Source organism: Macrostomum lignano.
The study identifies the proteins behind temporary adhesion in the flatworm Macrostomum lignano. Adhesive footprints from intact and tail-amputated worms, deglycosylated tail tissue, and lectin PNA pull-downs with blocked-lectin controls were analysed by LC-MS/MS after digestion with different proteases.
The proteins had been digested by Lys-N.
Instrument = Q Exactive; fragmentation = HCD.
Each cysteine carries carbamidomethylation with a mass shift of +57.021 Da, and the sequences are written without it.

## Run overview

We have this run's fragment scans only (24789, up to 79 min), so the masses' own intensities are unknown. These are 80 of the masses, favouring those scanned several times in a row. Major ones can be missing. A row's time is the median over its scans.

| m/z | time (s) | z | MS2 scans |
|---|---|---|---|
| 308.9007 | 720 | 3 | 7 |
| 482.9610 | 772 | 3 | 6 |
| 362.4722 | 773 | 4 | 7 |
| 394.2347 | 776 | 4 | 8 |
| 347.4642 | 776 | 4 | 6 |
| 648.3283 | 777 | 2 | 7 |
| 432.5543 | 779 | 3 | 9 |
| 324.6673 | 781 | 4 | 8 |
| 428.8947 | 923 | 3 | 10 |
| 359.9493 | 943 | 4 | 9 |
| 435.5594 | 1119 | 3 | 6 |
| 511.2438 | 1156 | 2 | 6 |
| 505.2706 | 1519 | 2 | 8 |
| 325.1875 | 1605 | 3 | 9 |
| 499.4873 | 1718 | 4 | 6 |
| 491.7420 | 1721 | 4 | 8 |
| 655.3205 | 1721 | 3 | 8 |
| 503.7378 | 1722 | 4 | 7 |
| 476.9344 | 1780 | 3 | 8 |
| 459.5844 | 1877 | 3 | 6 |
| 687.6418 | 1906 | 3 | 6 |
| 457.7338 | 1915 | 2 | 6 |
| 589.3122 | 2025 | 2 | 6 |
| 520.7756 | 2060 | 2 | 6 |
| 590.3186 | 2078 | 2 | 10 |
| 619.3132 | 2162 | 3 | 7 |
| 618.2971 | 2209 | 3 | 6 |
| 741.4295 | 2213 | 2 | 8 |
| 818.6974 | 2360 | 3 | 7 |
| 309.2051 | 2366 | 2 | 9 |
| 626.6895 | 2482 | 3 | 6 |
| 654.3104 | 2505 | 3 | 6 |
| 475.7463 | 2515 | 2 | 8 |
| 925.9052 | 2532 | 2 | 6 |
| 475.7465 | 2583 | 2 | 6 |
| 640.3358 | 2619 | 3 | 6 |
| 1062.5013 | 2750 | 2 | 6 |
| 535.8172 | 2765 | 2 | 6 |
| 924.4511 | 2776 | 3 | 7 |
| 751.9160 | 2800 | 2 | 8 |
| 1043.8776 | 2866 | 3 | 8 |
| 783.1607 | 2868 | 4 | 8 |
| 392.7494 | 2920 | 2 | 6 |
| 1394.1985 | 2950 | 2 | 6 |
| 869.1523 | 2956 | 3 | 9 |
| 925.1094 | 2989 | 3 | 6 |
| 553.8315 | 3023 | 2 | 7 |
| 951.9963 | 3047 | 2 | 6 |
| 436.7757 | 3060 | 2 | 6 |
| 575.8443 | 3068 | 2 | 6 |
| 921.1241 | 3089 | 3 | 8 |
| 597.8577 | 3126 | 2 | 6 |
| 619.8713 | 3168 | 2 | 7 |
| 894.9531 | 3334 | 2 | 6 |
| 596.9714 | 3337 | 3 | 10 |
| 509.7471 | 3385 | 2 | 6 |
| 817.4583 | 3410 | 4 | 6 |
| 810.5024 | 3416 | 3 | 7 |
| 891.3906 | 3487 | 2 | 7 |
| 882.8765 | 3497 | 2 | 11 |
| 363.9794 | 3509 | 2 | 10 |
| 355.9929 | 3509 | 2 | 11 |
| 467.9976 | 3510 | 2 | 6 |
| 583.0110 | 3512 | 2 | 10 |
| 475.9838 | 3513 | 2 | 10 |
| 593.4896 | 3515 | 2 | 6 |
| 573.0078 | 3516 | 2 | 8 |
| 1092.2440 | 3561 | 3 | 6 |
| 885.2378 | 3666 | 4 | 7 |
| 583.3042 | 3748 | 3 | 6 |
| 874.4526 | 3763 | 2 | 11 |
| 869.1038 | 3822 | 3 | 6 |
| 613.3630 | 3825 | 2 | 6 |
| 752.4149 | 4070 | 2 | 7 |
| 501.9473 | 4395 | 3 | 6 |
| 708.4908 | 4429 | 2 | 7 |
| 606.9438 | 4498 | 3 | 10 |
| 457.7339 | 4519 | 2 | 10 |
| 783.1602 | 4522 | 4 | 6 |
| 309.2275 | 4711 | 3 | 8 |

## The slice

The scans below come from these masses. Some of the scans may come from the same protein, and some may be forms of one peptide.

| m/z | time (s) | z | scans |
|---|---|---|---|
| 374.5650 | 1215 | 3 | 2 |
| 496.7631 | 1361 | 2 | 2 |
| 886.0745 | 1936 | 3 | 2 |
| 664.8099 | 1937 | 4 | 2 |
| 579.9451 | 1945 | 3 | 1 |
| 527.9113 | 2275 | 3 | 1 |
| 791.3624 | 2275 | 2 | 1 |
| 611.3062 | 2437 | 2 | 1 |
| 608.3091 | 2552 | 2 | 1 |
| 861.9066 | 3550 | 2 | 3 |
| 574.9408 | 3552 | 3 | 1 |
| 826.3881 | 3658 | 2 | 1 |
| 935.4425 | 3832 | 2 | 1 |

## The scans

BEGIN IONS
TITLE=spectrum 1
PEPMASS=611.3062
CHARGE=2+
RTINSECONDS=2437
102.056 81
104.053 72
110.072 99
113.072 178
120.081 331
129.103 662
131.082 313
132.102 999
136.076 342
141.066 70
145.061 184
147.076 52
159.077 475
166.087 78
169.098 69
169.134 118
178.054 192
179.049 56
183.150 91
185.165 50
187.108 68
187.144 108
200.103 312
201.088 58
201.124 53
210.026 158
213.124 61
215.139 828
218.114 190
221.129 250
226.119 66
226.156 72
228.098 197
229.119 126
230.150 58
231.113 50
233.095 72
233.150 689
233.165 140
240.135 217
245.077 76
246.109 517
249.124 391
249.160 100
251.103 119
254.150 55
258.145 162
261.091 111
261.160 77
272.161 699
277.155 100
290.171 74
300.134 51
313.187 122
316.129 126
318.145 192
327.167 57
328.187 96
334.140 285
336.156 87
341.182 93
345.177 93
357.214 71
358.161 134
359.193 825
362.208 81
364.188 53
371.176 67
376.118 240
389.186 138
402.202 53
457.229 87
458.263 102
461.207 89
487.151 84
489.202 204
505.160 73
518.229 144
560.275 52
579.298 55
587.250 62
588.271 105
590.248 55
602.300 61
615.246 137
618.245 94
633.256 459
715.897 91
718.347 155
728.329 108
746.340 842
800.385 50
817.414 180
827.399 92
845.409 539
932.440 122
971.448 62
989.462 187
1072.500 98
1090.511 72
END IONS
Call: KEMEDLVSGTL
Est. probability: 99%
Next best: n/a
Interpreted peaks:
102.056: imm. E
104.053: imm. M
131.082: internal GT-CO
132.102: y1
141.066: internal GT-H2O
145.061: internal SG
159.077: internal GT
169.098: internal VS-H2O
187.108: internal VS
201.124: internal DL-CO
215.139: y2-H2O
228.098: internal SGT-H2O
229.119: internal DL
230.150: a2
233.095: internal EM-CO
233.150: y2
240.135: b2-H2O
245.077: internal ED
246.109: internal SGT
258.145: b2
261.091: internal EM
272.161: y3-H2O
290.171: y3
328.187: internal DLV
345.177: internal VSGT
357.214: internal LVSG
358.161: internal EDL
359.193: y4-H2O
371.176: b3-H2O
376.118: internal MED
389.186: b3
457.229: internal EDLV
458.263: y5-H2O
489.202: internal MEDL
505.160: internal EMED
518.229: b4
602.300: precursor-H2O++
615.246: b5-H2O
633.256: b5
718.347: a6
728.329: b6-H2O
746.340: b6
817.414: a7
827.399: b7-H2O
845.409: b7
932.440: b8
971.448: b9-H2O
989.462: b9
1072.500: b10-H2O
1090.511: b10

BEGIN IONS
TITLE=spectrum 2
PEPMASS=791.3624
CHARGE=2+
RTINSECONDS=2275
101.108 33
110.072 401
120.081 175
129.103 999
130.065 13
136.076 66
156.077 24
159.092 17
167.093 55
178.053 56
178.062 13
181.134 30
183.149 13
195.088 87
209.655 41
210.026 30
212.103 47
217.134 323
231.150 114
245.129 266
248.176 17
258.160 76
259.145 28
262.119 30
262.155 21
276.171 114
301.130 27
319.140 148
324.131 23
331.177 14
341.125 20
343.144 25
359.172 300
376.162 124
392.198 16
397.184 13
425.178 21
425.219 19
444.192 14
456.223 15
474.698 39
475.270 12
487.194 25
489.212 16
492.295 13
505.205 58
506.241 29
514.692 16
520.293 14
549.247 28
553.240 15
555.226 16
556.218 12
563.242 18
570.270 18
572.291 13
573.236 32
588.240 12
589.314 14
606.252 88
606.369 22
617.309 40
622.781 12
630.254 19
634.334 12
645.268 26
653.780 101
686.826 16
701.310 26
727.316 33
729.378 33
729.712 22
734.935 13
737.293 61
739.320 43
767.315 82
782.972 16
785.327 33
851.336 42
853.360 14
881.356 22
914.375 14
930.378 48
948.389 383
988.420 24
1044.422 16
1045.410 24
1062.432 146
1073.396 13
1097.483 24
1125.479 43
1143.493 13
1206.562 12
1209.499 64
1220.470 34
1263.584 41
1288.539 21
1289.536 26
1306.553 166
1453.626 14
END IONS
Call: KFPFNPNMTEGHY
Est. probability: 99%
Next best: n/a
Interpreted peaks:
101.108: a1
110.072: imm. H
120.081: imm. F
136.076: imm. Y
167.093: internal GH-CO
195.088: internal GH
212.103: internal NP
217.134: internal FP-CO
245.129: internal FP
248.176: a2
258.160: b2-H2O
259.145: b2-NH3
262.119: internal FN
276.171: b2
301.130: y2-H2O
319.140: y2
324.131: internal EGH
343.144: internal PNM
359.172: internal PFN
376.162: y3
392.198: internal FPF
425.178: internal TEGH
444.192: internal PNMT
456.223: internal PFNP
474.698: y8++
487.194: y4-H2O
492.295: a4
505.205: y4
506.241: internal FPFN
520.293: b4
570.270: internal PFNPN
573.236: internal PNMTE
588.240: y5-H2O
606.252: y5
617.309: b5-NH3
630.254: internal PNMTEG
634.334: b5
645.268: y11-NH3++
653.780: y11++
701.310: internal PFNPNM
727.316: y12++
737.293: y6
851.336: y7
930.378: y8-H2O
948.389: y8
1044.422: y9-H2O
1045.410: y9-NH3
1062.432: y9
1206.562: b10
1209.499: y10
1263.584: b11
1288.539: y11-H2O
1289.536: y11-NH3
1306.553: y11
1453.626: y12

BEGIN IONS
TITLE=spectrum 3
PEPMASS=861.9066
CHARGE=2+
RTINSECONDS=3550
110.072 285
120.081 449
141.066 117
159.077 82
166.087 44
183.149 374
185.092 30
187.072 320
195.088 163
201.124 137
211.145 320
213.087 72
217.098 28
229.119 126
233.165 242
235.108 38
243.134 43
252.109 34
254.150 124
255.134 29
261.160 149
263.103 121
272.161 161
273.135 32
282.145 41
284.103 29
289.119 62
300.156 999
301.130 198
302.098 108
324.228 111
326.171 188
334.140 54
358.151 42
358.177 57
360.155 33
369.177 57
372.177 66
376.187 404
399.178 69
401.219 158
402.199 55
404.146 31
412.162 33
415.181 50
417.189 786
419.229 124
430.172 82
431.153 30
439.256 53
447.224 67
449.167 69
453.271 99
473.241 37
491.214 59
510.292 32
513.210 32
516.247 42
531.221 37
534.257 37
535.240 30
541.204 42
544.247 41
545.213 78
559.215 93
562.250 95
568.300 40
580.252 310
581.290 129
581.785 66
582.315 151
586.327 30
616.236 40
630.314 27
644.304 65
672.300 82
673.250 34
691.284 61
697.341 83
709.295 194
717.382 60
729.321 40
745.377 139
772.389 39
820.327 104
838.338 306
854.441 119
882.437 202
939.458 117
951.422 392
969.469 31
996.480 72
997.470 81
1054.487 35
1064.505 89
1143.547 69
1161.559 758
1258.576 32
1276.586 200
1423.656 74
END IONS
Call: ADLFDPIIEEYHGGF
Est. probability: 99%
Next best: n/a
Interpreted peaks:
110.072: imm. H
120.081: imm. F
159.077: a2
166.087: y1
183.149: internal PI-CO
185.092: internal DP-CO
187.072: b2
195.088: internal HG
201.124: internal DL-CO
211.145: internal PI
213.087: internal DP
229.119: internal DL
233.165: internal LF-CO
235.108: internal FD-CO
243.134: internal IE
252.109: internal HGG
261.160: internal LF
263.103: internal FD
272.161: a3
273.135: internal YH-CO
282.145: b3-H2O
300.156: b3
301.130: internal YH
324.228: internal PII
326.171: internal DPI
358.151: internal YHG
360.155: internal FDP
372.177: internal IEE
376.187: internal DLF
399.178: y4-H2O
412.162: internal EYH-H2O
417.189: y4
419.229: a4
430.172: internal EYH
439.256: internal DPII
447.224: b4
453.271: internal PIIE
473.241: internal LFDP
491.214: internal DLFD
534.257: a5
535.240: internal IEEY
544.247: b5-H2O
559.215: internal EEYH
562.250: b5
580.252: y5
582.315: internal PIIEE
691.284: y6-H2O
709.295: y6
745.377: internal PIIEEY
772.389: b7
820.327: y7-H2O
838.338: y7
951.422: y8
1064.505: y9
1161.559: y10
1258.576: y11-H2O
1276.586: y11
1423.656: y12

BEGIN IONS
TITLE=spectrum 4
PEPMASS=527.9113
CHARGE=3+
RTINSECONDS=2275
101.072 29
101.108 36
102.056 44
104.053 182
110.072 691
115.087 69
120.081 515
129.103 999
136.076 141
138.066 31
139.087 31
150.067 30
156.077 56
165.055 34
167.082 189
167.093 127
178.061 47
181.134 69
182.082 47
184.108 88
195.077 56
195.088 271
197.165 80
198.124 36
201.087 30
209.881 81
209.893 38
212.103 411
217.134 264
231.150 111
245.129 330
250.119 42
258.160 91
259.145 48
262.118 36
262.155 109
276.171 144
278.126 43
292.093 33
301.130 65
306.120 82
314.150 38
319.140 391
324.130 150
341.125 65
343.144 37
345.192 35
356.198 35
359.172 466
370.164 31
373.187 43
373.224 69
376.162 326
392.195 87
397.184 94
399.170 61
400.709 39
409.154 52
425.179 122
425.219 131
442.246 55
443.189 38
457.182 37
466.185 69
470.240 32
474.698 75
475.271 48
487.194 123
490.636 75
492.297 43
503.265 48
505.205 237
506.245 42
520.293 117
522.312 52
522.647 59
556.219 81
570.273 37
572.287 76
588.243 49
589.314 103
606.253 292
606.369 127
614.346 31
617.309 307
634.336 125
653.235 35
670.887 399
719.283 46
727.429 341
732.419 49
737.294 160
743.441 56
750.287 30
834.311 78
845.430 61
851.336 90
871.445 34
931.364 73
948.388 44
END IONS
The same neutral mass as scan 2, in a different charge state and at about the same time. The peaks in common include that scan's y2, y3, y4, y5, y6, y7, y8 and y8++.
Call: KFPFNPNMTEGHY
Est. probability: 99%
Next best: n/a
Interpreted peaks:
101.108: a1
102.056: imm. E
104.053: imm. M
110.072: imm. H
120.081: imm. F
136.076: imm. Y
182.082: y1
258.160: b2-H2O
259.145: b2-NH3
276.171: b2
301.130: y2-H2O
306.120: internal EGH-H2O
319.140: y2
324.130: internal EGH
343.144: internal PNM
356.198: b3-NH3
359.172: internal PFN
373.224: b3
376.162: y3
392.195: internal FPF
425.179: internal TEGH
466.185: y8-NH3++
474.698: y8++
487.194: y4-H2O
492.297: a4
503.265: b4-NH3
505.205: y4
520.293: b4
588.243: y5-H2O
606.253: y5
617.309: b5-NH3
634.336: b5
719.283: y6-H2O
737.294: y6
834.311: y7-NH3
845.430: b7
851.336: y7
931.364: y8-NH3
948.388: y8

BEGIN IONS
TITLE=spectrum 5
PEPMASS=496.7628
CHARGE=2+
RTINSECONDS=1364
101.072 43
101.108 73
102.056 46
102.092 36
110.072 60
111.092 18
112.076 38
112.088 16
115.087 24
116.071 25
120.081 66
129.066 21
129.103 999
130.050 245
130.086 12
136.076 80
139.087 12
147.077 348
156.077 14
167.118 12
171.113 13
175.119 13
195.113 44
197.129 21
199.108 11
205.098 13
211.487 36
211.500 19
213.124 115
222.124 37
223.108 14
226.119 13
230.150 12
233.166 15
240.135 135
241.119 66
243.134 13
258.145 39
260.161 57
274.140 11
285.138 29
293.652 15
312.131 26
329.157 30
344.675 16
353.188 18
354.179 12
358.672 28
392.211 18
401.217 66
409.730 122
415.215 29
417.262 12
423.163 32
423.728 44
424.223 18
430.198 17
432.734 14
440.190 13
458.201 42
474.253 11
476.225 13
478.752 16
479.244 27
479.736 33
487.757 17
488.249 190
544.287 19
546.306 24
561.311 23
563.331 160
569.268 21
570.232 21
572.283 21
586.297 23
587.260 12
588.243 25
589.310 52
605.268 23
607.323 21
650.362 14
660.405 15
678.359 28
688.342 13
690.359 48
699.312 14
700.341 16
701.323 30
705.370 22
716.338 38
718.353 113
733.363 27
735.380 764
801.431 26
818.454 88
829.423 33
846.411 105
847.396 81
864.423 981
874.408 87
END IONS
Call: KEGDRFLQ
Est. probability: 99%
Next best: n/a
Interpreted peaks:
101.072: imm. Q
101.108: a1
102.056: imm. E
112.088: imm. R-NH3
120.081: imm. F
129.066: y1-H2O
130.050: y1-NH3
147.077: y1
230.150: a2
240.135: b2-H2O
241.119: b2-NH3
243.134: y2-NH3
258.145: b2
260.161: y2
285.138: b5-NH3++
293.652: b5++
329.157: internal GDR
358.672: b6-NH3++
415.215: b7-NH3++
417.262: internal RFL
423.728: b7++
430.198: b4
458.201: internal EGDR
476.225: internal GDRF
487.757: precursor-H2O++
488.249: precursor-NH3++
546.306: y4-NH3
563.331: y4
569.268: b5-NH3
586.297: b5
678.359: y5
705.370: a6
716.338: b6-NH3
718.353: y6-NH3
733.363: b6
735.380: y6
829.423: b7-NH3
846.411: y7-H2O
847.396: y7-NH3
864.423: y7

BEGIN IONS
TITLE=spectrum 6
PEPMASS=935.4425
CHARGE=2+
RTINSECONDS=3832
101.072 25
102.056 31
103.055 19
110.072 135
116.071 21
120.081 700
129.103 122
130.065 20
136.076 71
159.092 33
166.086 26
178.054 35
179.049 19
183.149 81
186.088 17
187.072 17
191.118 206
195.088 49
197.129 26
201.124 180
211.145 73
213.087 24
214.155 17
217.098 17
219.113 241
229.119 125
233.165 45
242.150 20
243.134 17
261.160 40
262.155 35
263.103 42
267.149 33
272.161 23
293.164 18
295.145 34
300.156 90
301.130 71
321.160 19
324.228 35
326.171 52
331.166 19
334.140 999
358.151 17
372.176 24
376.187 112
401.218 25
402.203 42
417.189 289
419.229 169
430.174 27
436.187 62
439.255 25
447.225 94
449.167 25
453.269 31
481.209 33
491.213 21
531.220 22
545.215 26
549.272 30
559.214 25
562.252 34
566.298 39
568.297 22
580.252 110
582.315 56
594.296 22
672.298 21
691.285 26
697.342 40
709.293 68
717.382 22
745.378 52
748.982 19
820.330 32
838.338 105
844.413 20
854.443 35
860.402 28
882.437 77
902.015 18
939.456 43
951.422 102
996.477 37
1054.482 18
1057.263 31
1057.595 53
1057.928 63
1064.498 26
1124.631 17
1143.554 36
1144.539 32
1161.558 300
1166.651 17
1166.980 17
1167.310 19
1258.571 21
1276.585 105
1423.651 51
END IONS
Compared with scan 3, this peptide measures about 147.07 Da heavier. The peaks in common include scan 3's y5, y6, y7, y8, y9, y10, y11 and y12. Shifted by that mass: scan 3's b2 to 334.140 (b3 here), b3 to 447.225 (b4 here), b4 to 594.296 (b5 here).
Call: FADLFDPIIEEYHGGF
Est. probability: 99%
Next best: n/a
Interpreted peaks:
102.056: imm. E
110.072: imm. H
120.081: imm. F
136.076: imm. Y
166.086: y1
183.149: internal PI-CO
187.072: internal AD
191.118: a2
195.088: internal HG
201.124: internal DL-CO
211.145: internal PI
213.087: internal DP
219.113: b2
229.119: internal DL
233.165: internal LF-CO
243.134: internal IE
261.160: internal LF
263.103: internal FD
300.156: internal ADL
301.130: internal YH
324.228: internal PII
326.171: internal DPI
334.140: b3
358.151: internal YHG
372.176: internal IEE
376.187: internal DLF
417.189: y4
419.229: a4
430.174: internal EYH
439.255: internal DPII
447.225: b4
453.269: internal PIIE
491.213: internal DLFD
559.214: internal EEYH
566.298: a5
580.252: y5
582.315: internal PIIEE
594.296: b5
691.285: y6-H2O
709.293: y6
745.378: internal PIIEEY
820.330: y7-H2O
838.338: y7
951.422: y8
1064.498: y9
1161.558: y10
1258.571: y11-H2O
1276.585: y11
1423.651: y12

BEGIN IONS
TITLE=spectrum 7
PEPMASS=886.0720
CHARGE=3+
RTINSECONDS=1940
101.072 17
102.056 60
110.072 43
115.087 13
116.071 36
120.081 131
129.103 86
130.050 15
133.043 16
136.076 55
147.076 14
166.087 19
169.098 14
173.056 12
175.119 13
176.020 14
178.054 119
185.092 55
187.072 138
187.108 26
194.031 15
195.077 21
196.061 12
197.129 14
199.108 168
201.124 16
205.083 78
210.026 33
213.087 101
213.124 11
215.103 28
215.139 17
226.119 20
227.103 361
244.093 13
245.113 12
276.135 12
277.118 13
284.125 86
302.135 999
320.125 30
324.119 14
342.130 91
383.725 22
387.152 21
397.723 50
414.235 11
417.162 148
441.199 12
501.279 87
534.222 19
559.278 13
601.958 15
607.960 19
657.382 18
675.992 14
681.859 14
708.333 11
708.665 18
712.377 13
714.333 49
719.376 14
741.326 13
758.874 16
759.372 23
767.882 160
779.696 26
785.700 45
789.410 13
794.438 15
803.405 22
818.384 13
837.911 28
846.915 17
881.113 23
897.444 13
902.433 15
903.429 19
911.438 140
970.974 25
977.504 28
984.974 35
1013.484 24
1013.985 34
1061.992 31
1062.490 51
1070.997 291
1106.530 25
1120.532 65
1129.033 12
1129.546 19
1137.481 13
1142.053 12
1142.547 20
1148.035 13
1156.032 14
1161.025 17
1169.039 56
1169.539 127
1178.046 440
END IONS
Call: KRTDRHPPCTLGDASEFGDVDPEG
Est. probability: 99%
Next best: n/a
Interpreted peaks:
102.056: imm. E
110.072: imm. H
120.081: imm. F
133.043: imm. C(cam)
173.056: internal GD
185.092: internal DP-CO
187.072: y2-H2O
187.108: internal DV-CO
197.129: internal TL-H2O
199.108: internal PE-CO
205.083: y2
213.087: internal DP
215.103: internal DV
215.139: internal TL
227.103: internal PE
244.093: internal GDA
277.118: internal EF
284.125: y3-H2O
302.135: y3
320.125: internal FGD
324.119: internal DPE-H2O
342.130: internal DPE
387.152: internal GDVD
397.723: b6++
417.162: y4
441.199: internal VDPE
501.279: b4
657.382: b5
681.859: b11++
758.874: b13-H2O++
759.372: b13-NH3++
767.882: b13++
794.438: b6
803.405: b14++
837.911: b15-H2O++
846.915: b15++
902.433: b16-H2O++
911.438: b16++
984.974: b17++
1013.484: b18++
1013.985: b18++ M+1
1061.992: b19-H2O++
1062.490: b19-NH3++
1070.997: b19++
1120.532: b20++
1169.039: b21-H2O++
1169.539: b21-NH3++
1178.046: b21++

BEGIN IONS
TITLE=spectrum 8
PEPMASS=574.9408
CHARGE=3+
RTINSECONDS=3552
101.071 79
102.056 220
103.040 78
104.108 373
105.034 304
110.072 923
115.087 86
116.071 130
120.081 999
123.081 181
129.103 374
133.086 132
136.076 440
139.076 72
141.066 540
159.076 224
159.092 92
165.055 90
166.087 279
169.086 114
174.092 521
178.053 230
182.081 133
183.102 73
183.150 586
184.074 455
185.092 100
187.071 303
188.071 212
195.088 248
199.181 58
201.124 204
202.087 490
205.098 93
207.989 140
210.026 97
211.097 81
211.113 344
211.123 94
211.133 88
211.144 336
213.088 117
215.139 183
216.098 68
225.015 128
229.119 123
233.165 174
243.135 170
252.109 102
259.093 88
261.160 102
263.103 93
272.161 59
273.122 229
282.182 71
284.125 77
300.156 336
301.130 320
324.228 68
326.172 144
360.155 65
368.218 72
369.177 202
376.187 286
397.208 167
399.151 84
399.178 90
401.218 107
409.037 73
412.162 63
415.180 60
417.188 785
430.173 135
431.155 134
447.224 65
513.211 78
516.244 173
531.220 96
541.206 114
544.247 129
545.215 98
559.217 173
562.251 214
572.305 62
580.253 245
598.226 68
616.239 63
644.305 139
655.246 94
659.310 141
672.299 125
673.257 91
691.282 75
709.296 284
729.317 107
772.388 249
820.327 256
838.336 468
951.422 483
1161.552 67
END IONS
Same neutral mass as scan 3, in a different charge state and at about the same time. Recurring here: that scan's b7, y1, y4, y5, y6, y7, y8 and y10.
Call: ADLFDPIIEEYHGGF
Est. probability: 99%
Next best: n/a
Interpreted peaks:
102.056: imm. E
110.072: imm. H
120.081: imm. F
136.076: imm. Y
159.076: a2
166.087: y1
187.071: b2
205.098: y2-H2O
252.109: internal HGG
272.161: a3
300.156: b3
324.228: internal PII
326.172: internal DPI
360.155: internal FDP
376.187: internal DLF
399.178: y4-H2O
412.162: internal EYH-H2O
417.188: y4
430.173: internal EYH
447.224: b4
559.217: internal EEYH
562.251: b5
580.253: y5
659.310: b6
691.282: y6-H2O
709.296: y6
772.388: b7
820.327: y7-H2O
838.336: y7
951.422: y8
1161.552: y10

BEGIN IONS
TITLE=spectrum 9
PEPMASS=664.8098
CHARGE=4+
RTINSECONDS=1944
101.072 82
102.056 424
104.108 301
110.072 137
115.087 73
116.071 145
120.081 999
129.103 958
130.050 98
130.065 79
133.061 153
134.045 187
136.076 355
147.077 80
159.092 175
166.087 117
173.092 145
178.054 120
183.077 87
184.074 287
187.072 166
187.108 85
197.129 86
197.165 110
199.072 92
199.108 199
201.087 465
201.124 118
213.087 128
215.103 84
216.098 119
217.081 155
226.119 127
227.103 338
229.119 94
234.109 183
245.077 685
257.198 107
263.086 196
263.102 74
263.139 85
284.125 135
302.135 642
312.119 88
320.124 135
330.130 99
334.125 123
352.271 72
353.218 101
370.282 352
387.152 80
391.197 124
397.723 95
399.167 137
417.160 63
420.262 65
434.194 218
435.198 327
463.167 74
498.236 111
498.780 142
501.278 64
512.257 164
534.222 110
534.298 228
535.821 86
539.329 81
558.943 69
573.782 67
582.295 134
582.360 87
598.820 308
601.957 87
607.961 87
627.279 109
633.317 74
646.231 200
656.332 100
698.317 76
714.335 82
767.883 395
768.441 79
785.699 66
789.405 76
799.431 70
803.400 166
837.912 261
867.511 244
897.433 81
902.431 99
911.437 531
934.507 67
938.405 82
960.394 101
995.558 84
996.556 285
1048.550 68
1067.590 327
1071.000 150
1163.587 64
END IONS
Same neutral mass as scan 7, in a different charge state and at about the same time. Recurring here: that scan's b4, b6++, b13++, b14++, b16++, b19++, y3 and y4.
Call: KRTDRHPPCTLGDASEFGDVDPEG
Est. probability: 90%
Next best: n/a
Interpreted peaks:
102.056: imm. E
110.072: imm. H
120.081: imm. F
187.072: y2-H2O
284.125: y3-H2O
302.135: y3
320.124: internal FGD
330.130: internal DVD
387.152: internal GDVD
397.723: b6++
417.160: y4
501.278: b4
512.257: b13+++
607.961: b16+++
714.335: b19+++
767.883: b13++
785.699: b21+++
803.400: b14++
837.912: b15-H2O++
902.431: b16-H2O++
911.437: b16++
1071.000: b19++

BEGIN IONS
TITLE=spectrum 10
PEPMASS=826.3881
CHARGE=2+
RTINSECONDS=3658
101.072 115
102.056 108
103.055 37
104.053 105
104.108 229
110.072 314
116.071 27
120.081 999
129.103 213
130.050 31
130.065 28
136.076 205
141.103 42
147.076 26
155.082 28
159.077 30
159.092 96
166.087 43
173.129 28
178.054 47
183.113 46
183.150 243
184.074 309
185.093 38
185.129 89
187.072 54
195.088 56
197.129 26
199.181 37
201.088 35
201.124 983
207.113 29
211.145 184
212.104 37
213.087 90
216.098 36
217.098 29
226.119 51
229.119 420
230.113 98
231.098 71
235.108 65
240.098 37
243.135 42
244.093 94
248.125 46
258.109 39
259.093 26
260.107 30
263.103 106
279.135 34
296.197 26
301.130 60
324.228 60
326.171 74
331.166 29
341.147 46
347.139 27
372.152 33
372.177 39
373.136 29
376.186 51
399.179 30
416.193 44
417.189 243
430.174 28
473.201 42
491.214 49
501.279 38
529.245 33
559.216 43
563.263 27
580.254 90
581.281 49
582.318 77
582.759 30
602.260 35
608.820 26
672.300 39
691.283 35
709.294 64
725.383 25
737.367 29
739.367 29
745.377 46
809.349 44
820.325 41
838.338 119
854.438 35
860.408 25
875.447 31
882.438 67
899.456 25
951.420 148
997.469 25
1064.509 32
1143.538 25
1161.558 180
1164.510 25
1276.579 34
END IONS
Relative to scan 3, the neutral mass is about 71.04 Da lighter. Recurring here: that scan's y4, y5, y6, y7, y8, y9, y10 and y11. Moved by the same mass: that scan's b3 to 229.119 (b2 here), b4 to 376.186 (b3 here), b5 to 491.214 (b4 here).
Call: DLFDPIIEEYHGGF
Est. probability: 99%
Next best: n/a
Interpreted peaks:
102.056: imm. E
110.072: imm. H
120.081: imm. F
136.076: imm. Y
166.087: y1
183.150: internal PI-CO
185.093: internal DP-CO
195.088: internal HG
201.124: a2
211.145: internal PI
213.087: internal DP
229.119: b2
231.098: internal EE-CO
235.108: internal FD-CO
243.135: internal IE
259.093: internal EE
263.103: internal FD
301.130: internal YH
324.228: internal PII
326.171: internal DPI
372.177: internal IEE
376.186: b3
399.179: y4-H2O
417.189: y4
430.174: internal EYH
473.201: b4-H2O
491.214: b4
559.216: internal EEYH
580.254: y5
581.281: y10++
582.318: internal PIIEE
691.283: y6-H2O
709.294: y6
745.377: internal PIIEEY
820.325: y7-H2O
838.338: y7
951.420: y8
1064.509: y9
1143.538: y10-H2O
1161.558: y10
1276.579: y11

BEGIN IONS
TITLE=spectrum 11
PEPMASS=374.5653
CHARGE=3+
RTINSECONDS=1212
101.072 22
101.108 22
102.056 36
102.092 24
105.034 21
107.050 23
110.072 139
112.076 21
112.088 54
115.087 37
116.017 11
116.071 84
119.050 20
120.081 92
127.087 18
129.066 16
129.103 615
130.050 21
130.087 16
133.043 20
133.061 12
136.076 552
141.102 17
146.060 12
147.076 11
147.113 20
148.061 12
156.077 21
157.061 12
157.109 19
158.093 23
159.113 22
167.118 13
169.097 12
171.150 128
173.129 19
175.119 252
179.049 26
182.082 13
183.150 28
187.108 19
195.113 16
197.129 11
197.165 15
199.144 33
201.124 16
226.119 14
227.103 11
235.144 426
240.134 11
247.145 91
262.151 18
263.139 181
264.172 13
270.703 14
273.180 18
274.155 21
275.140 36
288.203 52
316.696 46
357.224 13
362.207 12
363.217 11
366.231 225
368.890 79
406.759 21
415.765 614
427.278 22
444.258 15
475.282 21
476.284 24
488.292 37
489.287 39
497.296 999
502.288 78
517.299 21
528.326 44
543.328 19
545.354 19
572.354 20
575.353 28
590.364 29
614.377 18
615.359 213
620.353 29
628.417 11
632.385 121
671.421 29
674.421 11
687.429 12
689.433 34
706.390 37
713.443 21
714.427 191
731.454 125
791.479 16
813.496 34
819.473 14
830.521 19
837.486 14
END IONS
Call: KYVVSTRIR
Est. probability: 99%
Next best: n/a
Interpreted peaks:
101.108: a1
112.088: imm. R-NH3
136.076: imm. Y
157.109: y1-H2O
158.093: y1-NH3
159.113: internal VS-CO
169.097: internal VS-H2O
171.150: internal VV-CO
175.119: y1
187.108: internal VS
199.144: internal VV
235.144: internal YV-CO
263.139: internal YV
264.172: a2
273.180: y4++
274.155: b2-H2O
275.140: b2-NH3
288.203: y2
316.696: y5++
357.224: y6-H2O++
362.207: internal YVV
366.231: y6++
368.890: precursor-NH3+++
406.759: y7-H2O++
415.765: y7++
427.278: y3-NH3
444.258: internal VSTR
488.292: y8-H2O++
497.296: y8++
528.326: y4-NH3
545.354: y4
614.377: y5-H2O
615.359: y5-NH3
632.385: y5
713.443: y6-H2O
714.427: y6-NH3
731.454: y6
813.496: y7-NH3
830.521: y7

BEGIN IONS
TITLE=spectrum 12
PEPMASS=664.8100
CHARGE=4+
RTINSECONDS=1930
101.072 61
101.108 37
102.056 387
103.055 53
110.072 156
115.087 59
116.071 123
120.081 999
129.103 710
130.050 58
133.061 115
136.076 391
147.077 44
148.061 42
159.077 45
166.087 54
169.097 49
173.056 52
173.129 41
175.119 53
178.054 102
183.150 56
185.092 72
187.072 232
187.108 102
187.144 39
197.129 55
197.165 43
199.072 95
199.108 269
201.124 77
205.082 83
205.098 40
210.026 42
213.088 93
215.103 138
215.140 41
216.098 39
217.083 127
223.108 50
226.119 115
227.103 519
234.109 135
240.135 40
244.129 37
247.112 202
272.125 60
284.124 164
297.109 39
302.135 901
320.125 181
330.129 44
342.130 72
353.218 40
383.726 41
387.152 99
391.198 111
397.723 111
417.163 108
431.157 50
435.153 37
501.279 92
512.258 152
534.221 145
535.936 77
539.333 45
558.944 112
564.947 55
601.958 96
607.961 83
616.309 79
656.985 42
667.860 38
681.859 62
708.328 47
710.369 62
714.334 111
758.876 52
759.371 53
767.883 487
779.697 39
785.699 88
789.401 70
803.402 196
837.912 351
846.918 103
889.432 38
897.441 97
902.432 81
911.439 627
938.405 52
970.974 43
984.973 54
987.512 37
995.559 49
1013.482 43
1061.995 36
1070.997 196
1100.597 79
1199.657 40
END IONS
Same precursor as scan 9 and at about the same time. Recurring here: scan 9's b14++, b16++, b16+++, b19++, b19+++, b21+++, y3 and y4.
Call: KRTDRHPPCTLGDASEFGDVDPEG
Est. probability: 99%
Next best: n/a
Interpreted peaks:
101.108: a1
102.056: imm. E
110.072: imm. H
120.081: imm. F
159.077: internal AS
173.056: internal GD
185.092: internal DP-CO
187.072: y2-H2O
187.108: internal DV-CO
187.144: internal TL-CO
197.129: internal TL-H2O
199.072: internal TD-H2O
199.108: internal PE-CO
205.082: y2
205.098: internal FG
213.088: internal DP
215.103: internal DV
215.140: internal TL
217.083: internal TD
227.103: internal PE
272.125: internal GDV
284.124: y3-H2O
302.135: y3
320.125: internal FGD
330.129: internal DVD
342.130: internal DPE
387.152: internal GDVD
397.723: b6++
417.163: y4
501.279: b4
512.258: b13+++
535.936: b14+++
564.947: b15+++
607.961: b16+++
616.309: b10-H2O++
656.985: b17+++
681.859: b11++
710.369: b12++
714.334: b19+++
758.876: b13-H2O++
759.371: b13-NH3++
767.883: b13++
785.699: b21+++
803.402: b14++
837.912: b15-H2O++
846.918: b15++
902.432: b16-H2O++
911.439: b16++
984.973: b17++
1013.482: b18++
1061.995: b19-H2O++
1070.997: b19++

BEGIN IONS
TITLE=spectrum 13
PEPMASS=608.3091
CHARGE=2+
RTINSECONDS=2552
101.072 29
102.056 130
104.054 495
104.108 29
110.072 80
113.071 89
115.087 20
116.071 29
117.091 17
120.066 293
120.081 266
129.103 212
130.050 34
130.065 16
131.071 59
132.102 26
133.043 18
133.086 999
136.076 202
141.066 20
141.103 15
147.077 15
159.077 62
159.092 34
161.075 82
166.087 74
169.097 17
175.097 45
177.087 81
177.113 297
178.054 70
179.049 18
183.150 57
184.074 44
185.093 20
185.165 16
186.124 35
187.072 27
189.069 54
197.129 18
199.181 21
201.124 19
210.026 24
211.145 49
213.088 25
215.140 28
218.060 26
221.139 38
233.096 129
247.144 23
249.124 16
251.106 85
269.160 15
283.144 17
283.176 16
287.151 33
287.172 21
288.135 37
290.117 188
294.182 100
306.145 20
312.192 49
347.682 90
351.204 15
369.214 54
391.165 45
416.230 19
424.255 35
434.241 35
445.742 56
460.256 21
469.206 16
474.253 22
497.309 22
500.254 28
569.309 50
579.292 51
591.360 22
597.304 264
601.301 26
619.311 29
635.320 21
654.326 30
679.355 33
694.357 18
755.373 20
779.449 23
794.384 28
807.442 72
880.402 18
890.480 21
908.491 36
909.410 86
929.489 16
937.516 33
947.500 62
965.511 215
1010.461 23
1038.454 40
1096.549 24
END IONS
Call: KGTFYPLTGMT
Est. probability: 99%
Next best: n/a
Interpreted peaks:
102.056: y1-H2O
104.054: imm. M
120.066: y1
120.081: imm. F
136.076: imm. Y
141.066: internal GT-H2O
159.077: internal GT
161.075: internal GM-CO
169.097: b2-NH3
183.150: internal PL-CO
186.124: b2
189.069: internal GM
197.129: internal LT-H2O
211.145: internal PL
215.140: internal LT
233.096: y2-H2O
249.124: internal TF
251.106: y2
269.160: b3-H2O
287.172: b3
288.135: internal GTF-H2O
290.117: y3-H2O
294.182: internal PLT-H2O
306.145: internal GTF
312.192: internal PLT
347.682: b6++
369.214: internal PLTG
391.165: y4-H2O
416.230: b4-H2O
434.241: b4
445.742: b8-H2O++
469.206: internal GTFY
474.253: b9-H2O++
500.254: internal PLTGM
569.309: a5
579.292: b5-H2O
597.304: b5
601.301: y6-H2O
619.311: y6
694.357: b6
779.449: a7
807.442: b7
890.480: b8-H2O
908.491: b8
937.516: a9
947.500: b9-H2O
965.511: b9
1096.549: b10

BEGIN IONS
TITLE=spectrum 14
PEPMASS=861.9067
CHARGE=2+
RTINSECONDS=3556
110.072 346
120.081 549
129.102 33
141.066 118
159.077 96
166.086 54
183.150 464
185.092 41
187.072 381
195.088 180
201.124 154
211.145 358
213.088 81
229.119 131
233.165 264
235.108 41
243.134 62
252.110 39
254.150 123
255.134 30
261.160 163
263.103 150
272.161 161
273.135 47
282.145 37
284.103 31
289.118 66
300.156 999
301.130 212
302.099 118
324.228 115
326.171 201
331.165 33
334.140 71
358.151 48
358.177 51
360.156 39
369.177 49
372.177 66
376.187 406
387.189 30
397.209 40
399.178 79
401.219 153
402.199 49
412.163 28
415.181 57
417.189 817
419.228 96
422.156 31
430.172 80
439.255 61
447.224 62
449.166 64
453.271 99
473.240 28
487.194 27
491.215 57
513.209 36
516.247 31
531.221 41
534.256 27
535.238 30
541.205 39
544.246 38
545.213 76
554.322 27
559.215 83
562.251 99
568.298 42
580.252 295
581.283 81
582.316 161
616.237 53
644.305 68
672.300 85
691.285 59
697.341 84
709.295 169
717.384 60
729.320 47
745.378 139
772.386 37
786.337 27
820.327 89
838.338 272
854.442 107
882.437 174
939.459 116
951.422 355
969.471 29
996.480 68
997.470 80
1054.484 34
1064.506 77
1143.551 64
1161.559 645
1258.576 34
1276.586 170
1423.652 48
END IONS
Same precursor as scan 3 and at about the same time. The peaks in common include that scan's y5, y6, y7, y8, y9, y10, y11 and y12.
Call: ADLFDPIIEEYHGGF
Est. probability: 99%
Next best: n/a
Interpreted peaks:
110.072: imm. H
120.081: imm. F
159.077: a2
166.086: y1
183.150: internal PI-CO
185.092: internal DP-CO
187.072: b2
195.088: internal HG
201.124: internal DL-CO
211.145: internal PI
213.088: internal DP
229.119: internal DL
233.165: internal LF-CO
235.108: internal FD-CO
243.134: internal IE
252.110: internal HGG
261.160: internal LF
263.103: internal FD
272.161: a3
273.135: internal YH-CO
282.145: b3-H2O
300.156: b3
301.130: internal YH
324.228: internal PII
326.171: internal DPI
358.151: internal YHG
360.156: internal FDP
372.177: internal IEE
376.187: internal DLF
399.178: y4-H2O
412.163: internal EYH-H2O
417.189: y4
419.228: a4
422.156: internal EEY
430.172: internal EYH
439.255: internal DPII
447.224: b4
453.271: internal PIIE
473.240: internal LFDP
487.194: internal EYHG
491.215: internal DLFD
534.256: a5
535.238: internal IEEY
544.246: b5-H2O
559.215: internal EEYH
562.251: b5
580.252: y5
581.283: y10++
582.316: internal PIIEE
691.285: y6-H2O
709.295: y6
745.378: internal PIIEEY
772.386: b7
820.327: y7-H2O
838.338: y7
951.422: y8
1064.506: y9
1143.551: b10
1161.559: y10
1258.576: y11-H2O
1276.586: y11
1423.652: y12

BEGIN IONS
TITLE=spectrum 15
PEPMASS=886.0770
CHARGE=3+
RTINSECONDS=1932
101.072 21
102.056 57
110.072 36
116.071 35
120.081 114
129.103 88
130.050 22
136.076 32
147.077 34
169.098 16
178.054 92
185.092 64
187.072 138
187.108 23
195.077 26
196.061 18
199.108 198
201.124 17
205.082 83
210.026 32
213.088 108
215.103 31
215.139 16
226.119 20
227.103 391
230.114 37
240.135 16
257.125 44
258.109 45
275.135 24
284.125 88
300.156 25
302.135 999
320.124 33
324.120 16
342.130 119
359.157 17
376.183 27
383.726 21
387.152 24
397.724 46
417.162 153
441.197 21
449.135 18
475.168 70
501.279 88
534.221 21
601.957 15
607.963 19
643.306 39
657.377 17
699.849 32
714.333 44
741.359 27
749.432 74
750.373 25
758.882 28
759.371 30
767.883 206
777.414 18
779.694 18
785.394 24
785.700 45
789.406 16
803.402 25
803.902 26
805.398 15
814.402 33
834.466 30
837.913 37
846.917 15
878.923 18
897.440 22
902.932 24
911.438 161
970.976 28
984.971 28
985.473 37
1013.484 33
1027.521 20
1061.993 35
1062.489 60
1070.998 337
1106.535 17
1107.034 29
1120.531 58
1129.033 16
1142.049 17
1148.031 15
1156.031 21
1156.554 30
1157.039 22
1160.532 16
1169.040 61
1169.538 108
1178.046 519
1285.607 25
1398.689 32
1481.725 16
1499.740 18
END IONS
Same neutral mass as scan 9, at another charge and at about the same time. The peaks in common include scan 9's b4, b6++, b13++, b14++, b16++, b19++, y3 and y4.
Call: KRTDRHPPCTLGDASEFGDVDPEG
Est. probability: 99%
Next best: n/a
Interpreted peaks:
102.056: imm. E
110.072: imm. H
120.081: imm. F
185.092: internal DP-CO
187.072: y2-H2O
187.108: internal DV-CO
199.108: internal PE-CO
205.082: y2
213.088: internal DP
215.103: internal DV
215.139: internal TL
227.103: internal PE
284.125: y3-H2O
302.135: y3
320.124: internal FGD
324.120: internal DPE-H2O
342.130: internal DPE
387.152: internal GDVD
397.724: b6++
417.162: y4
441.197: internal VDPE
501.279: b4
657.377: b5
758.882: b13-H2O++
759.371: b13-NH3++
767.883: b13++
777.414: b6-NH3
803.402: b14++
803.902: b14++ M+1
837.913: b15-H2O++
846.917: b15++
902.932: b16-NH3++
911.438: b16++
984.971: b17++
985.473: b17++ M+1
1013.484: b18++
1061.993: b19-H2O++
1062.489: b19-NH3++
1070.998: b19++
1120.531: b20++
1169.040: b21-H2O++
1169.538: b21-NH3++
1178.046: b21++

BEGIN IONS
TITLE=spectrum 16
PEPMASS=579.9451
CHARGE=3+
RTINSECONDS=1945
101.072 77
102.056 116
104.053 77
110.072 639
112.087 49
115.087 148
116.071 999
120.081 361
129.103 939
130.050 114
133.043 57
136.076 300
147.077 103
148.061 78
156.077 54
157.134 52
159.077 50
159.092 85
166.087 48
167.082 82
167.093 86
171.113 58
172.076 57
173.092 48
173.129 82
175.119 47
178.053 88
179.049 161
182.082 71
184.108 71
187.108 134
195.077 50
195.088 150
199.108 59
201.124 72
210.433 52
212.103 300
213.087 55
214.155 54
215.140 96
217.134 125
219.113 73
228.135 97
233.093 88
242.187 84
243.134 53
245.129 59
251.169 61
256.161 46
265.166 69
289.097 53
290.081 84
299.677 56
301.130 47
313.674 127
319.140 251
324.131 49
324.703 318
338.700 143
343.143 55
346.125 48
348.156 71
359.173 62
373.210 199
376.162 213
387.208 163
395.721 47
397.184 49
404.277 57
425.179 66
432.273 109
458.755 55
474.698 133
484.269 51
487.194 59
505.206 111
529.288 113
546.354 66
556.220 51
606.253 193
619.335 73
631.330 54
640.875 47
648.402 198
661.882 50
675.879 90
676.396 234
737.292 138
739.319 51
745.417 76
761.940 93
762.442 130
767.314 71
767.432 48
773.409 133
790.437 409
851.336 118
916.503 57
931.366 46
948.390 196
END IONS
Against scan 4, this peptide measures about 156.10 Da heavier. The peaks in common include that scan's y2, y3, y4, y5, y6, y7, y8 and y8++. Shifted by that mass: scan 4's b2 to 432.273 (b3 here), b4 to 676.396 (b5 here), b5 to 790.437 (b6 here).
Call: RKFPFNPNMTEGHY
Est. probability: 99%
Next best: n/a
Interpreted peaks:
102.056: imm. E
104.053: imm. M
110.072: imm. H
112.087: imm. R-NH3
120.081: imm. F
136.076: imm. Y
182.082: y1
256.161: b4-H2O++
265.166: b4++
301.130: y2-H2O
319.140: y2
324.131: internal EGH
338.700: b5++
343.143: internal PNM
359.173: internal PFN
376.162: y3
387.208: b6-NH3++
395.721: b6++
404.277: a3
425.179: internal TEGH
432.273: b3
474.698: y8++
487.194: y4-H2O
505.206: y4
606.253: y5
648.402: a5
676.396: b5
737.292: y6
762.442: a6
773.409: b6-NH3
790.437: b6
851.336: y7
931.366: y8-NH3
948.390: y8

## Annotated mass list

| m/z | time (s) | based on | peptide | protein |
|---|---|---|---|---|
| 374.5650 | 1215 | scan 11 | KYVVSTRIR | Reverse transcriptase domain-containing protein (A0A1I8I7C3) |
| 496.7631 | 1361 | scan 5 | KEGDRFLQ | Reverse transcriptase domain-containing protein (A0A1I8I7C3) |
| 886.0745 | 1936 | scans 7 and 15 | KRTDRHPPCTLGDASEFGDVDPEG | Reverse transcriptase domain-containing protein (A0A1I8I7C3) |
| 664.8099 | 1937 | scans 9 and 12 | KRTDRHPPCTLGDASEFGDVDPEG | Reverse transcriptase domain-containing protein (A0A1I8I7C3) |
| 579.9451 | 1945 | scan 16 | RKFPFNPNMTEGHY | Reverse transcriptase domain-containing protein (A0A1I8I7C3) |
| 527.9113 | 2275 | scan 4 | KFPFNPNMTEGHY | Reverse transcriptase domain-containing protein (A0A1I8I7C3) |
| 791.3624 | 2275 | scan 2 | KFPFNPNMTEGHY | Reverse transcriptase domain-containing protein (A0A1I8I7C3) |
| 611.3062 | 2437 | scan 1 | KEMEDLVSGTL | Reverse transcriptase domain-containing protein (A0A1I8I7C3) |
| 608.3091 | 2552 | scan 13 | KGTFYPLTGMT | Reverse transcriptase domain-containing protein (A0A1I8I7C3) |
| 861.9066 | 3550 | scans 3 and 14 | ADLFDPIIEEYHGGF | Reverse transcriptase domain-containing protein (A0A1I8I7C3) |
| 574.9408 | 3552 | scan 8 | ADLFDPIIEEYHGGF | Reverse transcriptase domain-containing protein (A0A1I8I7C3) |
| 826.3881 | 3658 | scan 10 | DLFDPIIEEYHGGF | Reverse transcriptase domain-containing protein (A0A1I8I7C3) |
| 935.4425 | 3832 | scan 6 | FADLFDPIIEEYHGGF | Reverse transcriptase domain-containing protein (A0A1I8I7C3) |

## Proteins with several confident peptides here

- Scans 1, 2, 3, 4, 5, 6, 7, 8, 9, 10, 11, 12, 13, 14, 15 and 16: 10 peptides of Reverse transcriptase domain-containing protein (A0A1I8I7C3). These scans cover residues 706-754, 760-784, 792-802 and 817-824 of its 2047 residues.